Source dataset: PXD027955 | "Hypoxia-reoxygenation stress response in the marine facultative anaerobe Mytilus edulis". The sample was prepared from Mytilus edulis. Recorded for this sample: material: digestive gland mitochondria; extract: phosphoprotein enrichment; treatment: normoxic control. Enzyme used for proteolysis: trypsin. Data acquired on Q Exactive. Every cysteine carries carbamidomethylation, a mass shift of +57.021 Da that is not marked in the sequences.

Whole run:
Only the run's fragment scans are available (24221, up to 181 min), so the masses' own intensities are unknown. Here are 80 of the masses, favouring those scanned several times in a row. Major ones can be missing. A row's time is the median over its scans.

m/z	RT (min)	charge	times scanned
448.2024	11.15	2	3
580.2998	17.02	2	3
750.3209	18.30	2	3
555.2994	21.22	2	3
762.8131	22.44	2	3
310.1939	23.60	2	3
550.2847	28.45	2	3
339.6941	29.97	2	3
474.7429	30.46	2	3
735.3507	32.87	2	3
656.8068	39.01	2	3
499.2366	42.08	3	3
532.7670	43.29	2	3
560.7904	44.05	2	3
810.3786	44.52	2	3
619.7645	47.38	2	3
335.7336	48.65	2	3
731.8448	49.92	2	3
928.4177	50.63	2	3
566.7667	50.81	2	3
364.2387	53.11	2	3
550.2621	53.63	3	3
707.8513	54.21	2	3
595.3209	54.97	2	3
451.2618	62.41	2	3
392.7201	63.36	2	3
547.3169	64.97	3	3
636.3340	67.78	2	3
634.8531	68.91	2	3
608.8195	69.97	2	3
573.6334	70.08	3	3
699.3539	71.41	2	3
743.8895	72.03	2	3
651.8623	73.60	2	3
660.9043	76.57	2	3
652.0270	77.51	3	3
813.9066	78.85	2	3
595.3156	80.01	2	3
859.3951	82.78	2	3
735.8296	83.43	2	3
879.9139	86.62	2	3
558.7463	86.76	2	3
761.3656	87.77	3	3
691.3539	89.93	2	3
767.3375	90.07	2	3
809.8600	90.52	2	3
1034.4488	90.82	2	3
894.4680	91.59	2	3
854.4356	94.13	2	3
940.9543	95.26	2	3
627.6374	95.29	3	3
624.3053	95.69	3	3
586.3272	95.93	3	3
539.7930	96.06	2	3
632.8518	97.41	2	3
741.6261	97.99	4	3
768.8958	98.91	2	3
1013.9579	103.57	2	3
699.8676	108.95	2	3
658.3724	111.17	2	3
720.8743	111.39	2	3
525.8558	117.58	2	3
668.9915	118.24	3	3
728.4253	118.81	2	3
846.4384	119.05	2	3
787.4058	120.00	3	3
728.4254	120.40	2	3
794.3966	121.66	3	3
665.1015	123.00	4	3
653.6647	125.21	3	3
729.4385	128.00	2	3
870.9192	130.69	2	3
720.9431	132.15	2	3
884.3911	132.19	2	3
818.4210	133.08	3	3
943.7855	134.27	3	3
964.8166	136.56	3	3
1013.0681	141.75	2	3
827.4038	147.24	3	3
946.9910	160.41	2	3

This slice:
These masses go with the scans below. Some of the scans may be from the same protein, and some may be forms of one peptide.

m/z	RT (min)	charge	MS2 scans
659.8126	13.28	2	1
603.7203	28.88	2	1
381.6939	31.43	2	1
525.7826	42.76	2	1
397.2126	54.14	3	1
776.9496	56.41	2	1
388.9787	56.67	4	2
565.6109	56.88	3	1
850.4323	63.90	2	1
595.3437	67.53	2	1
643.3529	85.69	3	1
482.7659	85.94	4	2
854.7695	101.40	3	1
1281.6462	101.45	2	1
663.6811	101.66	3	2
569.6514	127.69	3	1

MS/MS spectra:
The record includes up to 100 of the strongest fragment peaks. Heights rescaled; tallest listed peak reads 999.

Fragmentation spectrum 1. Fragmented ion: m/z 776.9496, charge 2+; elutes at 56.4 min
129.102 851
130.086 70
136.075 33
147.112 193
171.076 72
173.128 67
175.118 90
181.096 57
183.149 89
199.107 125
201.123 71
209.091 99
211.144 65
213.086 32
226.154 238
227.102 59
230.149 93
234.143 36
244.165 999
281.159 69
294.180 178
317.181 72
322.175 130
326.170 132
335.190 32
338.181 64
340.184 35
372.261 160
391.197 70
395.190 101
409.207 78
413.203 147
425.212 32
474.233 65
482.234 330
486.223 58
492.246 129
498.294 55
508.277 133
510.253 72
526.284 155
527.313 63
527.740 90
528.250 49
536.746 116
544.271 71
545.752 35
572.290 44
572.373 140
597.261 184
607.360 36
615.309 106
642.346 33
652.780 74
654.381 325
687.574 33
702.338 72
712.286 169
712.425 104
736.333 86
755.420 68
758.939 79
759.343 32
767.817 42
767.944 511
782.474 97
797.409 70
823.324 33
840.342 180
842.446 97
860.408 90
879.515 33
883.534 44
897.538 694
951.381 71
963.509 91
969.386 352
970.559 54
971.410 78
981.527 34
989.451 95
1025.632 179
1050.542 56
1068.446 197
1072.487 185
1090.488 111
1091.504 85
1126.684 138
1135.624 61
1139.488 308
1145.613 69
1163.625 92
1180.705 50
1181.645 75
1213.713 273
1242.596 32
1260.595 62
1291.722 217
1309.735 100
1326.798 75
What each peak is: [(147.112, "y1"), (244.165, "y2"), (372.261, "y3"), (572.373, "y5"), (897.538, "y8"), (1025.632, "y9"), (1126.684, "y10"), (1213.713, "y11"), (607.360, "y11²⁺"), (1326.798, "y12"), (712.425, "y13²⁺"), (227.102, "b2"), (340.184, "b3"), (981.527, "b9"), (1181.645, "b11"), (1309.735, "b12"), (129.102, "y1-H2O"), (130.086, "y1-NH3"), (226.154, "y2-H2O"), (782.474, "y7-H2O"), (209.091, "b2-H2O"), (322.175, "b3-H2O"), (409.207, "b4-H2O"), (510.253, "b5-H2O"), (963.509, "b9-H2O"), (1050.542, "b10-H2O"), (1163.625, "b11-H2O"), (1291.722, "b12-H2O"), (199.107, "a2"), (767.944, "prec-H2O²⁺"), (317.181, "STK internal"), (326.170, "PLD internal"), (413.203, "PLDS internal"), (526.284, "PLDSI internal"), (654.381, "PLDSIK internal")]
Putative IDs:
1) EPISTKPLDSIKPK, confident

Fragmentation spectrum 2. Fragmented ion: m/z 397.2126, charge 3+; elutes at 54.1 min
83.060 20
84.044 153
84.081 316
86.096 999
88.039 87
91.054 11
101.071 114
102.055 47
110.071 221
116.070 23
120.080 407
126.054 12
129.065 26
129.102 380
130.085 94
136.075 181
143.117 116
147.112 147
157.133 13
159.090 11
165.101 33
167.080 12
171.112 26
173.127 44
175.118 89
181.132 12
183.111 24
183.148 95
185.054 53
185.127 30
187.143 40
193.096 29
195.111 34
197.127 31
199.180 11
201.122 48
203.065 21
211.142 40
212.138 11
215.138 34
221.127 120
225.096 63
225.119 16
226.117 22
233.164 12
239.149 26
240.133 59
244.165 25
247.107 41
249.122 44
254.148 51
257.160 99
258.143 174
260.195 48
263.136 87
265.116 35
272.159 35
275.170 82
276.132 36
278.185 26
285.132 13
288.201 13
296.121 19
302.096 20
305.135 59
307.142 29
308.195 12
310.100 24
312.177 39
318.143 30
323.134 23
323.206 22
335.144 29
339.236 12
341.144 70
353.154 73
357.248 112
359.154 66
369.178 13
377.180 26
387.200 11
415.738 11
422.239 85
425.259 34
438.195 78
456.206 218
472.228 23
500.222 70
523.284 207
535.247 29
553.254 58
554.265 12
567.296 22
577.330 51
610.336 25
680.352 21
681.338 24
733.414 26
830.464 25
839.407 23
What each peak is: [(147.112, "y1"), (275.170, "y2"), (422.239, "y3"), (523.284, "y4"), (733.414, "y6"), (830.464, "y7"), (415.738, "y7²⁺"), (359.154, "b3"), (456.206, "b4"), (553.254, "b5"), (129.102, "y1-H2O"), (130.085, "y1-NH3"), (257.160, "y2-H2O"), (258.143, "y2-NH3"), (341.144, "b3-H2O"), (438.195, "b4-H2O"), (535.247, "b5-H2O"), (88.039, "a1"), (203.065, "a2"), (183.148, "PI-CO internal"), (187.143, "IT-CO internal"), (195.111, "PP internal"), (197.127, "IT-H2O internal"), (211.142, "PI internal"), (215.138, "IT internal"), (221.127, "TF-CO internal"), (249.122, "TF internal"), (276.132, "FQ internal"), (308.195, "PPI internal"), (323.206, "KPP internal"), (377.180, "TFQ internal"), (84.044, "Imm-Q-NH3"), (84.081, "Imm-K-NH3"), (86.096, "Imm-L/I"), (101.071, "Imm-Q"), (120.080, "Imm-F")]
Putative IDs:
1) DDKPPITFQK as its M+1 isotope, confident

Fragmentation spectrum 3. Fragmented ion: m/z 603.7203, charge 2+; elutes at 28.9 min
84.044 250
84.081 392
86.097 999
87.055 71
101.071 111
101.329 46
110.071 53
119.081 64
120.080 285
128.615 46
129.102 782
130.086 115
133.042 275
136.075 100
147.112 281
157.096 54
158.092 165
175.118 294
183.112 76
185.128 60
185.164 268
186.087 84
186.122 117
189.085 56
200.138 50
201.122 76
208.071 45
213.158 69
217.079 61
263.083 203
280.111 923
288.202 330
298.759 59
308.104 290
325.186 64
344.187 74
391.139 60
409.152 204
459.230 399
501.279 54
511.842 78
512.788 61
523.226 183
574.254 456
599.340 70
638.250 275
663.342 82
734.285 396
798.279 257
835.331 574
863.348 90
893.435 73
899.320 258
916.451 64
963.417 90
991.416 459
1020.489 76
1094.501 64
What each peak is: [(175.118, "y1"), (523.226, "y5"), (638.250, "y6"), (798.279, "y7"), (899.320, "y8"), (308.104, "b2"), (409.152, "b3"), (158.092, "y1-NH3"), (459.230, "y5-CH4SO"), (574.254, "y6-CH4SO"), (734.285, "y7-CH4SO"), (835.331, "y8-CH4SO"), (391.139, "b3-H2O"), (133.042, "a1"), (280.111, "a2"), (120.080, "Imm-F")]
Putative IDs:
1) CFTCN(+0.98)GSGM(+15.99)R, confident

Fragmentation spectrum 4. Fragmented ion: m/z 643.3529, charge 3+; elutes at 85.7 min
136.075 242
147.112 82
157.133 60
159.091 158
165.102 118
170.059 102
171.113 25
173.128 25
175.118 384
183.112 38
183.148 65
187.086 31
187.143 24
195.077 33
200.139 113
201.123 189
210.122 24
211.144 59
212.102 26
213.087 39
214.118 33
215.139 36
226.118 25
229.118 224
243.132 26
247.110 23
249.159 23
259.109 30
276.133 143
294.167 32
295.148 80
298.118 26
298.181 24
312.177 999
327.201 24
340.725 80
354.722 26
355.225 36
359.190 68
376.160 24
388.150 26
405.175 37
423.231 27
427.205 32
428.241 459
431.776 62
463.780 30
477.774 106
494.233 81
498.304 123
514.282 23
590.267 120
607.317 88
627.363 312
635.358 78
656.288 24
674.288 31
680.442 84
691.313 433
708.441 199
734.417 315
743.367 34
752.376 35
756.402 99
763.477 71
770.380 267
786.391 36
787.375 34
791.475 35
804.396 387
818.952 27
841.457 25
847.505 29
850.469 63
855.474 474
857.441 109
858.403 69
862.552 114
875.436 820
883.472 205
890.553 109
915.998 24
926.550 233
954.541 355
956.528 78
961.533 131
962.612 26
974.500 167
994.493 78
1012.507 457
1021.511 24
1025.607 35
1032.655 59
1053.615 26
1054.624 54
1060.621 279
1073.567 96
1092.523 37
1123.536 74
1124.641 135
What each peak is: [(175.118, "y1"), (312.177, "y2"), (427.205, "y3"), (590.267, "y4"), (691.313, "y5"), (804.396, "y6"), (875.436, "y7"), (974.500, "y8"), (1073.567, "y9"), (850.469, "y14²⁺"), (229.118, "b2"), (498.304, "b4"), (298.181, "b5²⁺"), (708.441, "b6"), (354.722, "b6²⁺"), (855.474, "b7"), (428.241, "b7²⁺"), (954.541, "b8"), (477.774, "b8²⁺"), (1053.615, "b9"), (1124.641, "b10"), (294.167, "y2-H2O"), (295.148, "y2-NH3"), (674.288, "y5-NH3"), (786.391, "y6-H2O"), (787.375, "y6-NH3"), (858.403, "y7-NH3"), (841.457, "y14-H2O²⁺"), (791.475, "b7-CH4SO"), (201.123, "a2"), (680.442, "a6"), (926.550, "a8"), (171.113, "VA internal"), (183.148, "PI-CO internal"), (187.143, "LT-CO internal"), (211.144, "PI internal"), (215.139, "LT internal"), (243.132, "EI internal"), (247.110, "M(+15.99)V internal"), (514.282, "RPIM(+15.99) internal"), (136.075, "Imm-Y")]
Putative IDs:
1) VEIRPIM(+15.99)VVALTYDHR, confident

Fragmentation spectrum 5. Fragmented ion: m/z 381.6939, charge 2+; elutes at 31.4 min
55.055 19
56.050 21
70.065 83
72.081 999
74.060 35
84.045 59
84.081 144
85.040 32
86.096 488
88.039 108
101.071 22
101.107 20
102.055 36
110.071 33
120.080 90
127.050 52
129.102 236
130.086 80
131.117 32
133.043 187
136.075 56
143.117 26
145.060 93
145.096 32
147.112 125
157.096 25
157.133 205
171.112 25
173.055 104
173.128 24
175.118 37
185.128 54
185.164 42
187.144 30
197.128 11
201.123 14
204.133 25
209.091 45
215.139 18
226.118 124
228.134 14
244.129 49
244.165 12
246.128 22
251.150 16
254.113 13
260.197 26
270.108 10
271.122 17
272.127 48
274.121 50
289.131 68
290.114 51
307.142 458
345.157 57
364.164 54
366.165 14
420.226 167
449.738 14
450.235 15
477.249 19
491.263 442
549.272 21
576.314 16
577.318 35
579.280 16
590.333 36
What each peak is: [(147.112, "y1"), (307.142, "y2"), (420.226, "y3"), (491.263, "y4"), (590.333, "y5"), (173.055, "b2"), (129.102, "y1-H2O"), (130.086, "y1-NH3"), (289.131, "y2-H2O"), (290.114, "y2-NH3"), (254.113, "b3-H2O"), (88.039, "a1"), (145.060, "a2"), (244.129, "a3"), (143.117, "VA-CO internal"), (157.096, "GV internal"), (157.133, "AL-CO internal"), (171.112, "VA internal"), (185.128, "AL internal"), (228.134, "GVA internal"), (246.128, "LC-CO internal"), (274.121, "LC internal"), (345.157, "ALC internal"), (72.081, "Imm-V"), (84.081, "Imm-K-NH3"), (86.096, "Imm-L/I"), (101.107, "Imm-K"), (133.043, "Imm-C(cam)")]
Putative IDs:
1) DGVALCK, confident

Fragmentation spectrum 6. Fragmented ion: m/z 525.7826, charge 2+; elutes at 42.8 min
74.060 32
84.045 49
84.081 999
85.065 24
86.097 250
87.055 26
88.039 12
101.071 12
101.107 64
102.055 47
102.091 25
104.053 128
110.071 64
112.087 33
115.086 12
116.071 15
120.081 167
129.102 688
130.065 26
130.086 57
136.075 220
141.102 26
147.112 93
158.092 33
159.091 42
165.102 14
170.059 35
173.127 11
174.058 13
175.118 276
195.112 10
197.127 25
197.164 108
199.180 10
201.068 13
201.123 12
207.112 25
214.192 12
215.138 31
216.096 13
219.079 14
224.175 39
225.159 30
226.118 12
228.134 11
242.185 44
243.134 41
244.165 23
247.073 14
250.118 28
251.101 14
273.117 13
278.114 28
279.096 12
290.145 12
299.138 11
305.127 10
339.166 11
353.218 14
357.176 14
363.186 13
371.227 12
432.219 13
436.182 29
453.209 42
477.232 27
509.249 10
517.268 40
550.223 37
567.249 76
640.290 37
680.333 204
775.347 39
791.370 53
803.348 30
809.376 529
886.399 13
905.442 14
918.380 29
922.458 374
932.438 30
What each peak is: [(175.118, "y1"), (290.145, "y2"), (453.209, "y3"), (567.249, "y4"), (680.333, "y5"), (809.376, "y6"), (922.458, "y7"), (242.185, "b2"), (371.227, "b3"), (158.092, "y1-NH3"), (273.117, "y2-NH3"), (436.182, "y3-NH3"), (550.223, "y4-NH3"), (791.370, "y6-H2O"), (224.175, "b2-H2O"), (225.159, "b2-NH3"), (353.218, "b3-H2O"), (101.107, "a1"), (214.192, "a2"), (517.268, "prec-NH3²⁺"), (215.138, "LE-CO internal"), (228.134, "LN internal"), (243.134, "LE internal"), (250.118, "NY-CO internal"), (251.101, "YD-CO internal"), (278.114, "NY internal"), (279.096, "YD internal"), (339.166, "ELN-H2O internal"), (357.176, "ELN internal"), (84.045, "Imm-E-H2O"), (84.081, "Imm-K-NH3"), (86.097, "Imm-L/I"), (87.055, "Imm-N"), (88.039, "Imm-D"), (102.055, "Imm-E"), (112.087, "Imm-R-NH3"), (136.075, "Imm-Y")]
Putative IDs:
1) KLELNYDR, confident
Probably mixed in: MDYYNTDK, charge 2, m/z 525.22; its peaks: y1 147.112, b2 247.073, y3 363.186, y4 477.232, y5 640.290, y6 803.348, y7 918.380

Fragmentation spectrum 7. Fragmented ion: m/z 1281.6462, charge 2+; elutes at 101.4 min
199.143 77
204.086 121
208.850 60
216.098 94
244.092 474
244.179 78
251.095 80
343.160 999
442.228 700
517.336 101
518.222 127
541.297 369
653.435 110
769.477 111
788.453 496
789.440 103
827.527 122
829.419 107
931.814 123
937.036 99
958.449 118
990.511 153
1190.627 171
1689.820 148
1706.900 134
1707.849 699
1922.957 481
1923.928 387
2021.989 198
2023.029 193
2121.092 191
What each peak is: [(517.336, "y4"), (788.453, "y7"), (990.511, "y9"), (1190.627, "y11"), (1707.849, "y16"), (1922.957, "y18"), (2021.989, "y19"), (2121.092, "y20"), (244.092, "b2"), (343.160, "b3"), (442.228, "b4"), (541.297, "b5"), (1689.820, "y16-H2O"), (216.098, "a2"), (199.143, "VV internal"), (518.222, "PSFAD internal")]
Putative IDs:
1) NEVVVVNTPSFADSISDGDVKLEK, probable

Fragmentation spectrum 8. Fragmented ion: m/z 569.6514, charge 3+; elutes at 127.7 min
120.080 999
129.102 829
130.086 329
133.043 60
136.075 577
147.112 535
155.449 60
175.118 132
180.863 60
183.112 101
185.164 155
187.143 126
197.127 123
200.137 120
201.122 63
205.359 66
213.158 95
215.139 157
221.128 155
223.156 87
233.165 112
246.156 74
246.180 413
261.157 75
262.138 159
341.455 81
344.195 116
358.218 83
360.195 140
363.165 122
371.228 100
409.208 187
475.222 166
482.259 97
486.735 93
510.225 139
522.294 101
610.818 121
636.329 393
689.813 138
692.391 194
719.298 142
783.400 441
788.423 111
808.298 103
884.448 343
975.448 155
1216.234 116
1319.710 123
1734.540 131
What each peak is: [(147.112, "y1"), (262.138, "y2"), (409.208, "y3"), (522.294, "y4"), (636.329, "y5"), (783.400, "y6"), (884.448, "y7"), (371.228, "b3"), (129.102, "y1-H2O"), (130.086, "y1-NH3"), (482.259, "b4-H2O"), (692.391, "b6-H2O"), (215.139, "a2"), (233.165, "LF-CO internal"), (261.157, "LF internal"), (363.165, "TFN internal"), (120.080, "Imm-F")]
Putative IDs:
1) ELKEPLLTFNLFDK, confident

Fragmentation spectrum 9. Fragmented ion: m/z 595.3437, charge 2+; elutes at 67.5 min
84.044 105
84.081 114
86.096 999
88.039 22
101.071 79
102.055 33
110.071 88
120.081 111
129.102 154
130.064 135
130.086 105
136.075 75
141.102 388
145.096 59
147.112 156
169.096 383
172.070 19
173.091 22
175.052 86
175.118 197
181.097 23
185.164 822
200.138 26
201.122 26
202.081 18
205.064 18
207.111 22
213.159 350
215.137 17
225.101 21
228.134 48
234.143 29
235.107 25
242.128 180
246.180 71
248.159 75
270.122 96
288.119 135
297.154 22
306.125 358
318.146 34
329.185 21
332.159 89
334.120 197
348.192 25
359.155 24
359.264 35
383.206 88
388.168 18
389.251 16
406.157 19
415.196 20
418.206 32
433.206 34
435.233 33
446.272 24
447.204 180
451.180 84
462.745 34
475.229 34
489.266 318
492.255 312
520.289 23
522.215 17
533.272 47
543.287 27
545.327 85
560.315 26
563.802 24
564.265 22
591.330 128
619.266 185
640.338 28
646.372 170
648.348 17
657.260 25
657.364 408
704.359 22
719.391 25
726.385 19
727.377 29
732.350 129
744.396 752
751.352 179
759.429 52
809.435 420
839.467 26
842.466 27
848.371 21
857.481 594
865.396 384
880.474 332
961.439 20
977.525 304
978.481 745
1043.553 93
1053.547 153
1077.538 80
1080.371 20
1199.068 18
What each peak is: [(147.112, "y1"), (246.180, "y2"), (359.264, "y3"), (545.327, "y5"), (646.372, "y6"), (809.435, "y7"), (880.474, "y8"), (977.525, "y9"), (489.266, "y9²⁺"), (213.159, "b2"), (129.102, "y1-H2O"), (130.086, "y1-NH3"), (185.164, "a2"), (288.119, "TGE internal"), (332.159, "PAY internal"), (433.206, "PAYT internal"), (451.180, "YTGE internal"), (619.266, "PAYTGE internal"), (84.044, "Imm-E-H2O"), (84.081, "Imm-K-NH3"), (86.096, "Imm-L/I"), (102.055, "Imm-E"), (136.075, "Imm-Y")]
Putative IDs:
1) VIPAYTGEIVK, confident
Probably mixed in: M(+15.99)WLSPNGTIR, charge 2, m/z 595.80; its peaks: y1 175.118, b2 334.120, y3 389.251, y4 446.272, b3 447.204, y5 560.315, y6 657.364, y7 744.396, y8 857.481, y9 1043.553

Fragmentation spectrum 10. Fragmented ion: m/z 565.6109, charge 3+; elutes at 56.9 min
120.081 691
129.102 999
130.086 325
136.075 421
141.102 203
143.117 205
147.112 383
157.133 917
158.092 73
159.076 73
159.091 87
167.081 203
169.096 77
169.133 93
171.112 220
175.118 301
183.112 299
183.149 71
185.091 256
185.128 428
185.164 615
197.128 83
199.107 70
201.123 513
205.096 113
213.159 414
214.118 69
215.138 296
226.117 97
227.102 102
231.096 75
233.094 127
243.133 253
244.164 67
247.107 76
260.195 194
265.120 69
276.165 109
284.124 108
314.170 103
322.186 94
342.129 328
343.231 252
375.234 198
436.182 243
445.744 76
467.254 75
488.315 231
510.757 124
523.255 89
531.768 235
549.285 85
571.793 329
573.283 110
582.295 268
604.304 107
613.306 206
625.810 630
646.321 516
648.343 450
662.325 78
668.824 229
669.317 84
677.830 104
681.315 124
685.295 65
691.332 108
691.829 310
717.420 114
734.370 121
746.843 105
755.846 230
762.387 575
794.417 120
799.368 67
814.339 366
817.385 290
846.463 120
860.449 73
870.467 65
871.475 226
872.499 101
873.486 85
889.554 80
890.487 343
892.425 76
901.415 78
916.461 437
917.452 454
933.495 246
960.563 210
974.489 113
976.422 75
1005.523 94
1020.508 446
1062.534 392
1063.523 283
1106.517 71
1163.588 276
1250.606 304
What each peak is: [(175.118, "y1"), (276.165, "y2"), (375.234, "y3"), (488.315, "y4"), (648.343, "y5"), (762.387, "y6"), (890.487, "y7"), (445.744, "y7²⁺"), (1005.523, "y8"), (1062.534, "y9"), (531.768, "y9²⁺"), (1163.588, "y10"), (582.295, "y10²⁺"), (1250.606, "y11"), (625.810, "y11²⁺"), (691.332, "y12²⁺"), (755.846, "y13²⁺"), (185.128, "b2"), (314.170, "b3"), (158.092, "y1-NH3"), (523.255, "y9-NH3²⁺"), (573.283, "y10-H2O²⁺"), (746.843, "y13-H2O²⁺"), (157.133, "a2")]
Putative IDs:
1) ALEMSTGDKNCLVTR, confident

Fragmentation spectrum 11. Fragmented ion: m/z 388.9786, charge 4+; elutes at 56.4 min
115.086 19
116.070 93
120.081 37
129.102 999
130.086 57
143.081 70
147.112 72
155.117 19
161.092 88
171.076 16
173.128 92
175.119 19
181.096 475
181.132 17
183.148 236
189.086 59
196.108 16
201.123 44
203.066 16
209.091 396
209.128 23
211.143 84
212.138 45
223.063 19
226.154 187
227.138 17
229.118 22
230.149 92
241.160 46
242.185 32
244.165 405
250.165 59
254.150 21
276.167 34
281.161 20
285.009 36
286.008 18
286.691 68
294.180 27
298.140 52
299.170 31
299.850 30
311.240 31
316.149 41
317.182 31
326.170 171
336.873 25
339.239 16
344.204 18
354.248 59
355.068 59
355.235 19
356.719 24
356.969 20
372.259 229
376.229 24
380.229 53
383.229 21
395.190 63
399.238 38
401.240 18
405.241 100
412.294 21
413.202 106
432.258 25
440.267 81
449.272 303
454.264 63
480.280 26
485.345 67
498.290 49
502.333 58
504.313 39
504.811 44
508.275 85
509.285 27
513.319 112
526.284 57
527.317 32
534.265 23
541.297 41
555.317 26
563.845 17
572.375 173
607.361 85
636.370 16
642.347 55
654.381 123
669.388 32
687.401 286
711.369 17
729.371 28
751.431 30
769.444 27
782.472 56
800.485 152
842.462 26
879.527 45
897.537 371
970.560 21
The same neutral mass as scan 1, in a different charge state and at about the same time. The peaks in common include that scan's y1, y2, y3, y5, y8 and y11²⁺.
What each peak is: [(147.112, "y1"), (244.165, "y2"), (372.259, "y3"), (485.345, "y4"), (572.375, "y5"), (286.691, "y5²⁺"), (687.401, "y6"), (344.204, "y6²⁺"), (800.485, "y7"), (897.537, "y8"), (449.272, "y8²⁺"), (299.850, "y8³⁺"), (513.319, "y9²⁺"), (563.845, "y10²⁺"), (376.229, "y10³⁺"), (607.361, "y11²⁺"), (405.241, "y11³⁺"), (356.719, "y13⁴⁺"), (129.102, "y1-H2O"), (130.086, "y1-NH3"), (226.154, "y2-H2O"), (227.138, "y2-NH3"), (354.248, "y3-H2O"), (355.235, "y3-NH3"), (669.388, "y6-H2O"), (782.472, "y7-H2O"), (879.527, "y8-H2O"), (440.267, "y8-H2O²⁺"), (504.313, "y9-H2O²⁺"), (504.811, "y9-NH3²⁺"), (209.091, "b2-H2O"), (161.092, "ST-CO internal"), (171.076, "ST-H2O internal"), (173.128, "IS-CO internal"), (183.148, "PI-CO internal"), (189.086, "ST internal"), (201.123, "IS internal"), (203.066, "DS internal"), (211.143, "PI internal"), (212.138, "TK-H2O internal"), (229.118, "LD internal"), (230.149, "TK internal"), (242.185, "IK internal"), (298.140, "LDS-H2O internal"), (299.170, "STK-H2O internal"), (316.149, "LDS internal"), (317.182, "STK internal"), (326.170, "PLD internal"), (339.239, "KPL internal"), (413.202, "PLDS internal"), (454.264, "KPLD internal"), (526.284, "PLDSI internal"), (527.317, "PISTK internal"), (654.381, "PLDSIK internal"), (356.969, "y13⁴⁺ iso1")]
Putative IDs:
1) EPISTKPLDSIKPK, confident

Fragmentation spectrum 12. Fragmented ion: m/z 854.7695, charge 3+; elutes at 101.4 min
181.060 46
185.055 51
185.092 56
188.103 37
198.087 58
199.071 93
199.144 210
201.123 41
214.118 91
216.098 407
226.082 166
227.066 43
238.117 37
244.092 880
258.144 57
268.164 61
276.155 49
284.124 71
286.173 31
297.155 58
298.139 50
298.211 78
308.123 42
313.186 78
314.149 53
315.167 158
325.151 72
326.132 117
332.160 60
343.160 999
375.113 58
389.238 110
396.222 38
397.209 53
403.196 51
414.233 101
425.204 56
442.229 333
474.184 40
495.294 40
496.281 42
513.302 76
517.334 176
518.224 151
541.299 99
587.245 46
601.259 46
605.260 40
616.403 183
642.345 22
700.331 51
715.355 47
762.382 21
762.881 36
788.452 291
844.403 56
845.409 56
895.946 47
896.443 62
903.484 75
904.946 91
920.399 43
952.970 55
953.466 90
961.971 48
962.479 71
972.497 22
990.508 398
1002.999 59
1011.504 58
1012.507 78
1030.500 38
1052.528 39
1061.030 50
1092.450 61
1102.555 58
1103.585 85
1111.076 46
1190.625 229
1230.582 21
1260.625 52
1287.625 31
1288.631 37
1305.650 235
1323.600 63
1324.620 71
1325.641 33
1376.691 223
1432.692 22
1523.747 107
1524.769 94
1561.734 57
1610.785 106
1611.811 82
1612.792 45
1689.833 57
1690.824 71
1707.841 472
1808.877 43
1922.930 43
The same neutral mass as scan 7, at another charge and at about the same time. Shared peaks include that scan's b4, b5, y4, y7, y9, y11, y16 and y18.
What each peak is: [(276.155, "y2"), (389.238, "y3"), (517.334, "y4"), (616.403, "y5"), (788.452, "y7"), (903.484, "y8"), (990.508, "y9"), (1103.585, "y10"), (1190.625, "y11"), (1305.650, "y12"), (1376.691, "y13"), (1523.747, "y14"), (762.382, "y14²⁺"), (1610.785, "y15"), (1707.841, "y16"), (1808.877, "y17"), (904.946, "y17²⁺"), (1922.930, "y18"), (961.971, "y18²⁺"), (1011.504, "y19²⁺"), (1061.030, "y20²⁺"), (244.092, "b2"), (343.160, "b3"), (442.229, "b4"), (541.299, "b5"), (258.144, "y2-H2O"), (972.497, "y9-H2O"), (1288.631, "y12-NH3"), (1689.833, "y16-H2O"), (1690.824, "y16-NH3"), (895.946, "y17-H2O²⁺"), (896.443, "y17-NH3²⁺"), (952.970, "y18-H2O²⁺"), (1002.999, "y19-NH3²⁺"), (1052.528, "y20-NH3²⁺"), (226.082, "b2-H2O"), (227.066, "b2-NH3"), (325.151, "b3-H2O"), (326.132, "b3-NH3"), (425.204, "b4-NH3"), (216.098, "a2"), (315.167, "a3"), (414.233, "a4"), (513.302, "a5"), (185.092, "PS internal"), (199.144, "VV internal"), (201.123, "SI internal"), (214.118, "VN internal"), (298.211, "VVV internal"), (313.186, "VVN internal"), (314.149, "PSF-H2O internal"), (332.160, "PSF internal"), (375.113, "SDGD internal"), (403.196, "PSFA internal"), (518.224, "PSFAD internal"), (605.260, "PSFADS internal"), (762.881, "y14²⁺ iso1"), (953.466, "y18-H2O²⁺ iso1"), (962.479, "y18²⁺ iso1")]
Putative IDs:
1) NEVVVVNTPSFADSISDGDVKLEK, confident

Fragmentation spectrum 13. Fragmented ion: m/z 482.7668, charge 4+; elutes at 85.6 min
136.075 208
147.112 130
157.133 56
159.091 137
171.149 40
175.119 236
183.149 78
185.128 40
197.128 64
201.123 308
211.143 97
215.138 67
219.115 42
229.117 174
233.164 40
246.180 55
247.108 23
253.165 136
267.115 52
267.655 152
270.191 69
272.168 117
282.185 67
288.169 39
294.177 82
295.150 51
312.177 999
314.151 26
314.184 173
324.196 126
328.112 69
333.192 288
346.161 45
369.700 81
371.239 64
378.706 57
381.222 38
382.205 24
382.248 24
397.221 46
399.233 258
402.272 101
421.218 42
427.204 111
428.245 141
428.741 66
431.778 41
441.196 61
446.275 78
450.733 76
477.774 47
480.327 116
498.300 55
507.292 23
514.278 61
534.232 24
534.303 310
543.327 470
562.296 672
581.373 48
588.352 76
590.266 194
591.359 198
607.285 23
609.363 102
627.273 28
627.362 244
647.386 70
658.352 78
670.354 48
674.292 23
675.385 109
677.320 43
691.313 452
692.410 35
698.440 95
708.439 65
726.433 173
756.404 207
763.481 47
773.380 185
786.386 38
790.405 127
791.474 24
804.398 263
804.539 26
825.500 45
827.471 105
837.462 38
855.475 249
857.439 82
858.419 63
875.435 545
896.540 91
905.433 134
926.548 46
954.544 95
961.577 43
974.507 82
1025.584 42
Same neutral mass as scan 4, in a different charge state and at about the same time. The peaks in common include that scan's y1, y2, y3, y4, y5, y6, y7 and y8.
What each peak is: [(175.119, "y1"), (312.177, "y2"), (427.204, "y3"), (590.266, "y4"), (691.313, "y5"), (346.161, "y5²⁺"), (804.398, "y6"), (875.435, "y7"), (974.507, "y8"), (229.117, "b2"), (498.300, "b4"), (708.439, "b6"), (855.475, "b7"), (428.245, "b7²⁺"), (954.544, "b8"), (477.774, "b8²⁺"), (295.150, "y2-NH3"), (674.292, "y5-NH3"), (786.386, "y6-H2O"), (791.474, "b7-CH4SO"), (837.462, "b7-H2O"), (201.123, "a2"), (926.548, "a8"), (381.222, "EIR-H2O internal"), (399.233, "EIR internal"), (480.327, "IRPI internal"), (514.278, "RPIM(+15.99) internal"), (136.075, "Imm-Y")]
Putative IDs:
1) VEIRPIM(+15.99)VVALTYDHR, confident

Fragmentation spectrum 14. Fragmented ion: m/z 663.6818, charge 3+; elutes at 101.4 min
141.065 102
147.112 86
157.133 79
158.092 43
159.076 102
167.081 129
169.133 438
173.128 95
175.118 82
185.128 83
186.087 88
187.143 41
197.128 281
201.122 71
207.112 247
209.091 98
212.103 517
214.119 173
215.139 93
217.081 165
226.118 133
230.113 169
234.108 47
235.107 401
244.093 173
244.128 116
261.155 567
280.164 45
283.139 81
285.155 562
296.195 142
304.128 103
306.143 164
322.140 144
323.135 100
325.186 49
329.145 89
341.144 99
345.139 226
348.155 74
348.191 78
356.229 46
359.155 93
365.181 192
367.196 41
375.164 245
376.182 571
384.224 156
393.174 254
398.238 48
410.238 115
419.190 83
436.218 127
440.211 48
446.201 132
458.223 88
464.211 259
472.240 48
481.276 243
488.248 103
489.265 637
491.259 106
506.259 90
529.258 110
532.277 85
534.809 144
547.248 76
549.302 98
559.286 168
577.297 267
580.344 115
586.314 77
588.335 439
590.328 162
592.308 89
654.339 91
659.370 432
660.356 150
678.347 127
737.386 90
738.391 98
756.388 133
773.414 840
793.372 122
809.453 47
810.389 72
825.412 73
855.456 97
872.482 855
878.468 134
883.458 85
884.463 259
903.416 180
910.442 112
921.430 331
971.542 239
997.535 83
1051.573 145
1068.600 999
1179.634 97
What each peak is: [(147.112, "y1"), (261.155, "y2"), (376.182, "y3"), (489.265, "y4"), (588.335, "y5"), (659.370, "y6"), (773.414, "y7"), (872.482, "y8"), (971.542, "y9"), (1068.600, "y10"), (534.809, "y10²⁺"), (159.076, "b2"), (230.113, "b3"), (393.174, "b4"), (464.211, "b5"), (577.297, "b6"), (678.347, "b7"), (793.372, "b8"), (921.430, "b9"), (244.128, "y2-NH3"), (359.155, "y3-NH3"), (472.240, "y4-NH3"), (756.388, "y7-NH3"), (855.456, "y8-NH3"), (1051.573, "y10-NH3"), (1179.634, "y11-NH3"), (141.065, "b2-H2O"), (212.103, "b3-H2O"), (375.164, "b4-H2O"), (446.201, "b5-H2O"), (559.286, "b6-H2O"), (903.416, "b9-H2O"), (365.181, "a4"), (436.218, "a5"), (549.302, "a6"), (157.133, "AL-CO internal"), (158.092, "NA-CO internal"), (169.133, "PV-CO internal"), (185.128, "AL internal"), (186.087, "NA internal"), (187.143, "LT-CO internal"), (197.128, "PV internal"), (207.112, "AY-CO internal"), (214.119, "VN internal"), (215.139, "LT internal"), (217.081, "TD internal"), (226.118, "QP internal"), (235.107, "AY internal"), (244.093, "DQ internal"), (285.155, "VNA internal"), (296.195, "PVV internal"), (304.128, "SAY-H2O internal"), (306.143, "AYA internal"), (322.140, "SAY internal"), (325.186, "QPV internal"), (341.144, "DQP internal"), (345.139, "TDQ internal"), (348.191, "YAL internal"), (384.224, "VVNA internal"), (398.238, "NAVI internal"), (410.238, "PVVN internal"), (440.211, "DQPV internal"), (458.223, "LTDQ internal"), (481.276, "PVVNA internal"), (580.344, "PVVNAV internal")]
Putative IDs:
1) ASAYALTDQPVVNAVIDNK, confident

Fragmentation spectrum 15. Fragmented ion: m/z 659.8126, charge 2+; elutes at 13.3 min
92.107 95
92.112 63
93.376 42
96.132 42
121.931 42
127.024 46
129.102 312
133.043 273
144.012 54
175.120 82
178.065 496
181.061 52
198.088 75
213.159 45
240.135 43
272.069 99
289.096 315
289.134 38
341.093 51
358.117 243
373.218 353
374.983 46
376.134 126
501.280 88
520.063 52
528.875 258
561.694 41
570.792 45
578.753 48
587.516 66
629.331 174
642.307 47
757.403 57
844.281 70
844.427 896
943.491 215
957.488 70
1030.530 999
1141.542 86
What each peak is: [(175.120, "y1"), (373.218, "y3"), (501.280, "y4"), (629.331, "y5"), (757.403, "y6"), (844.427, "y7"), (943.491, "y8"), (1030.530, "y9"), (289.096, "b2"), (376.134, "b3"), (1141.542, "y10-NH3"), (570.792, "y10-H2O²⁺"), (272.069, "b2-NH3"), (358.117, "b3-H2O"), (133.043, "a1")]
Putative IDs:
1) CQSVSQQQPTR, confident

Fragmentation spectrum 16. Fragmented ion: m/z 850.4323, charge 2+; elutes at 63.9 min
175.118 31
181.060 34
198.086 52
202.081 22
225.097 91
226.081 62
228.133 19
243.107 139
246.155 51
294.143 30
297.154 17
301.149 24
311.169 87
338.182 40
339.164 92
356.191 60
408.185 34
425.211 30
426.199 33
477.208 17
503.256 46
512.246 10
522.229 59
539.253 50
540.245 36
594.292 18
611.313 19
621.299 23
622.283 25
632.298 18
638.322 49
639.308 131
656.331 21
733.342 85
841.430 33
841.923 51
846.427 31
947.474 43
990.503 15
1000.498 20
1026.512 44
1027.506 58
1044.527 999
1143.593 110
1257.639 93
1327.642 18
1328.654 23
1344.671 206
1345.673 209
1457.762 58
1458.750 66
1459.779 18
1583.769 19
What each peak is: [(175.118, "y1"), (246.155, "y2"), (503.256, "y4"), (632.298, "y5"), (733.342, "y6"), (846.427, "y7"), (947.474, "y8"), (1044.527, "y9"), (1143.593, "y10"), (1257.639, "y11"), (1344.671, "y12"), (1457.762, "y13"), (243.107, "b2"), (356.191, "b3"), (656.331, "b6"), (1026.512, "y9-H2O"), (1027.506, "y9-NH3"), (1327.642, "y12-NH3"), (225.097, "b2-H2O"), (226.081, "b2-NH3"), (338.182, "b3-H2O"), (339.164, "b3-NH3"), (425.211, "b4-H2O"), (426.199, "b4-NH3"), (539.253, "b5-H2O"), (638.322, "b6-H2O"), (639.308, "b6-NH3"), (841.430, "prec-H2O²⁺"), (841.923, "prec-NH3²⁺"), (202.081, "SN internal"), (228.133, "NI internal"), (301.149, "SNV internal"), (311.169, "NVP internal"), (1328.654, "y12-NH3 iso1"), (1345.673, "y12 iso1")]
Putative IDs:
1) QNISNVPTITEQEAR, confident

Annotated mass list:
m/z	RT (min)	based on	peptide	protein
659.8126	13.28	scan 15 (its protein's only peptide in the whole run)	CQSVSQQQPTR	SOS (A0A8S3U251) (rests on one peptide)
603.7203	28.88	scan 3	CFTCN(+0.98)GSGM(+15.99)R	Protein SSUH2 homolog (A0A8S3Q1J0)
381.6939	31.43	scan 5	DGVALCK	Calponin-homology (CH) domain-containing protein (A0A8S3VAN8)
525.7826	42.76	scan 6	KLELNYDR	Calponin-homology (CH) domain-containing protein (A0A8S3VAN8)
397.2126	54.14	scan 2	DDKPPITFQK as its M+1 isotope	Calponin-homology (CH) domain-containing protein (A0A8S3VAN8)
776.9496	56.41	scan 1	EPISTKPLDSIKPK	Dihydrolipoyllysine-residue succinyltransferase component of 2-oxoglutarate dehydrogenase complex, mitochondrial (A0A8S3TBG8)
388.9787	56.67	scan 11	EPISTKPLDSIKPK	Dihydrolipoyllysine-residue succinyltransferase component of 2-oxoglutarate dehydrogenase complex, mitochondrial (A0A8S3TBG8)
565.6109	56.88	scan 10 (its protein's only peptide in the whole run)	ALEMSTGDKNCLVTR	Outer dynein arm-docking complex subunit 4 (A0A8S3UY54) (rests on one peptide)
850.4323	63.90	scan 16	QNISNVPTITEQEAR	Protein SSUH2 homolog (A0A8S3Q1J0)
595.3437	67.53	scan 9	VIPAYTGEIVK	Calponin-homology (CH) domain-containing protein (A0A8S3VAN8)
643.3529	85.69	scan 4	VEIRPIM(+15.99)VVALTYDHR	Dihydrolipoyllysine-residue succinyltransferase component of 2-oxoglutarate dehydrogenase complex, mitochondrial (A0A8S3TBG8)
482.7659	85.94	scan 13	VEIRPIM(+15.99)VVALTYDHR	Dihydrolipoyllysine-residue succinyltransferase component of 2-oxoglutarate dehydrogenase complex, mitochondrial (A0A8S3TBG8)
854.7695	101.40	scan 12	NEVVVVNTPSFADSISDGDVKLEK	Dihydrolipoyllysine-residue succinyltransferase component of 2-oxoglutarate dehydrogenase complex, mitochondrial (A0A8S3TBG8)
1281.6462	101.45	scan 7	NEVVVVNTPSFADSISDGDVKLEK	Dihydrolipoyllysine-residue succinyltransferase component of 2-oxoglutarate dehydrogenase complex, mitochondrial (A0A8S3TBG8)
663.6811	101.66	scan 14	ASAYALTDQPVVNAVIDNK	Dihydrolipoyllysine-residue succinyltransferase component of 2-oxoglutarate dehydrogenase complex, mitochondrial (A0A8S3TBG8)
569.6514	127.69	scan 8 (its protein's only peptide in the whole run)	ELKEPLLTFNLFDK	ARHGAP12_27 (A0A8S3Q1K5) (rests on one peptide)

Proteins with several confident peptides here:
- Scans 1, 4, 7, 11, 12, 13 and 14: 4 peptides of Dihydrolipoyllysine-residue succinyltransferase component of 2-oxoglutarate dehydrogenase complex, mitochondrial (MEDL_41700, A0A8S3TBG8). These scans cover residues 81-104, 210-223, 304-322 and 425-440 of its 468 residues.
- Scans 2, 5, 6 and 9: 4 peptides of Calponin-homology (CH) domain-containing protein (MEDL_63466, A0A8S3VAN8). These scans cover residues 17-24, 63-69, 78-87 and 149-159 of its 164 residues.
- Scans 3 and 16: 2 peptides of Protein SSUH2 homolog (MEDL_4094, A0A8S3Q1J0). These scans cover residues 204-218 and 337-346 of its 534 residues.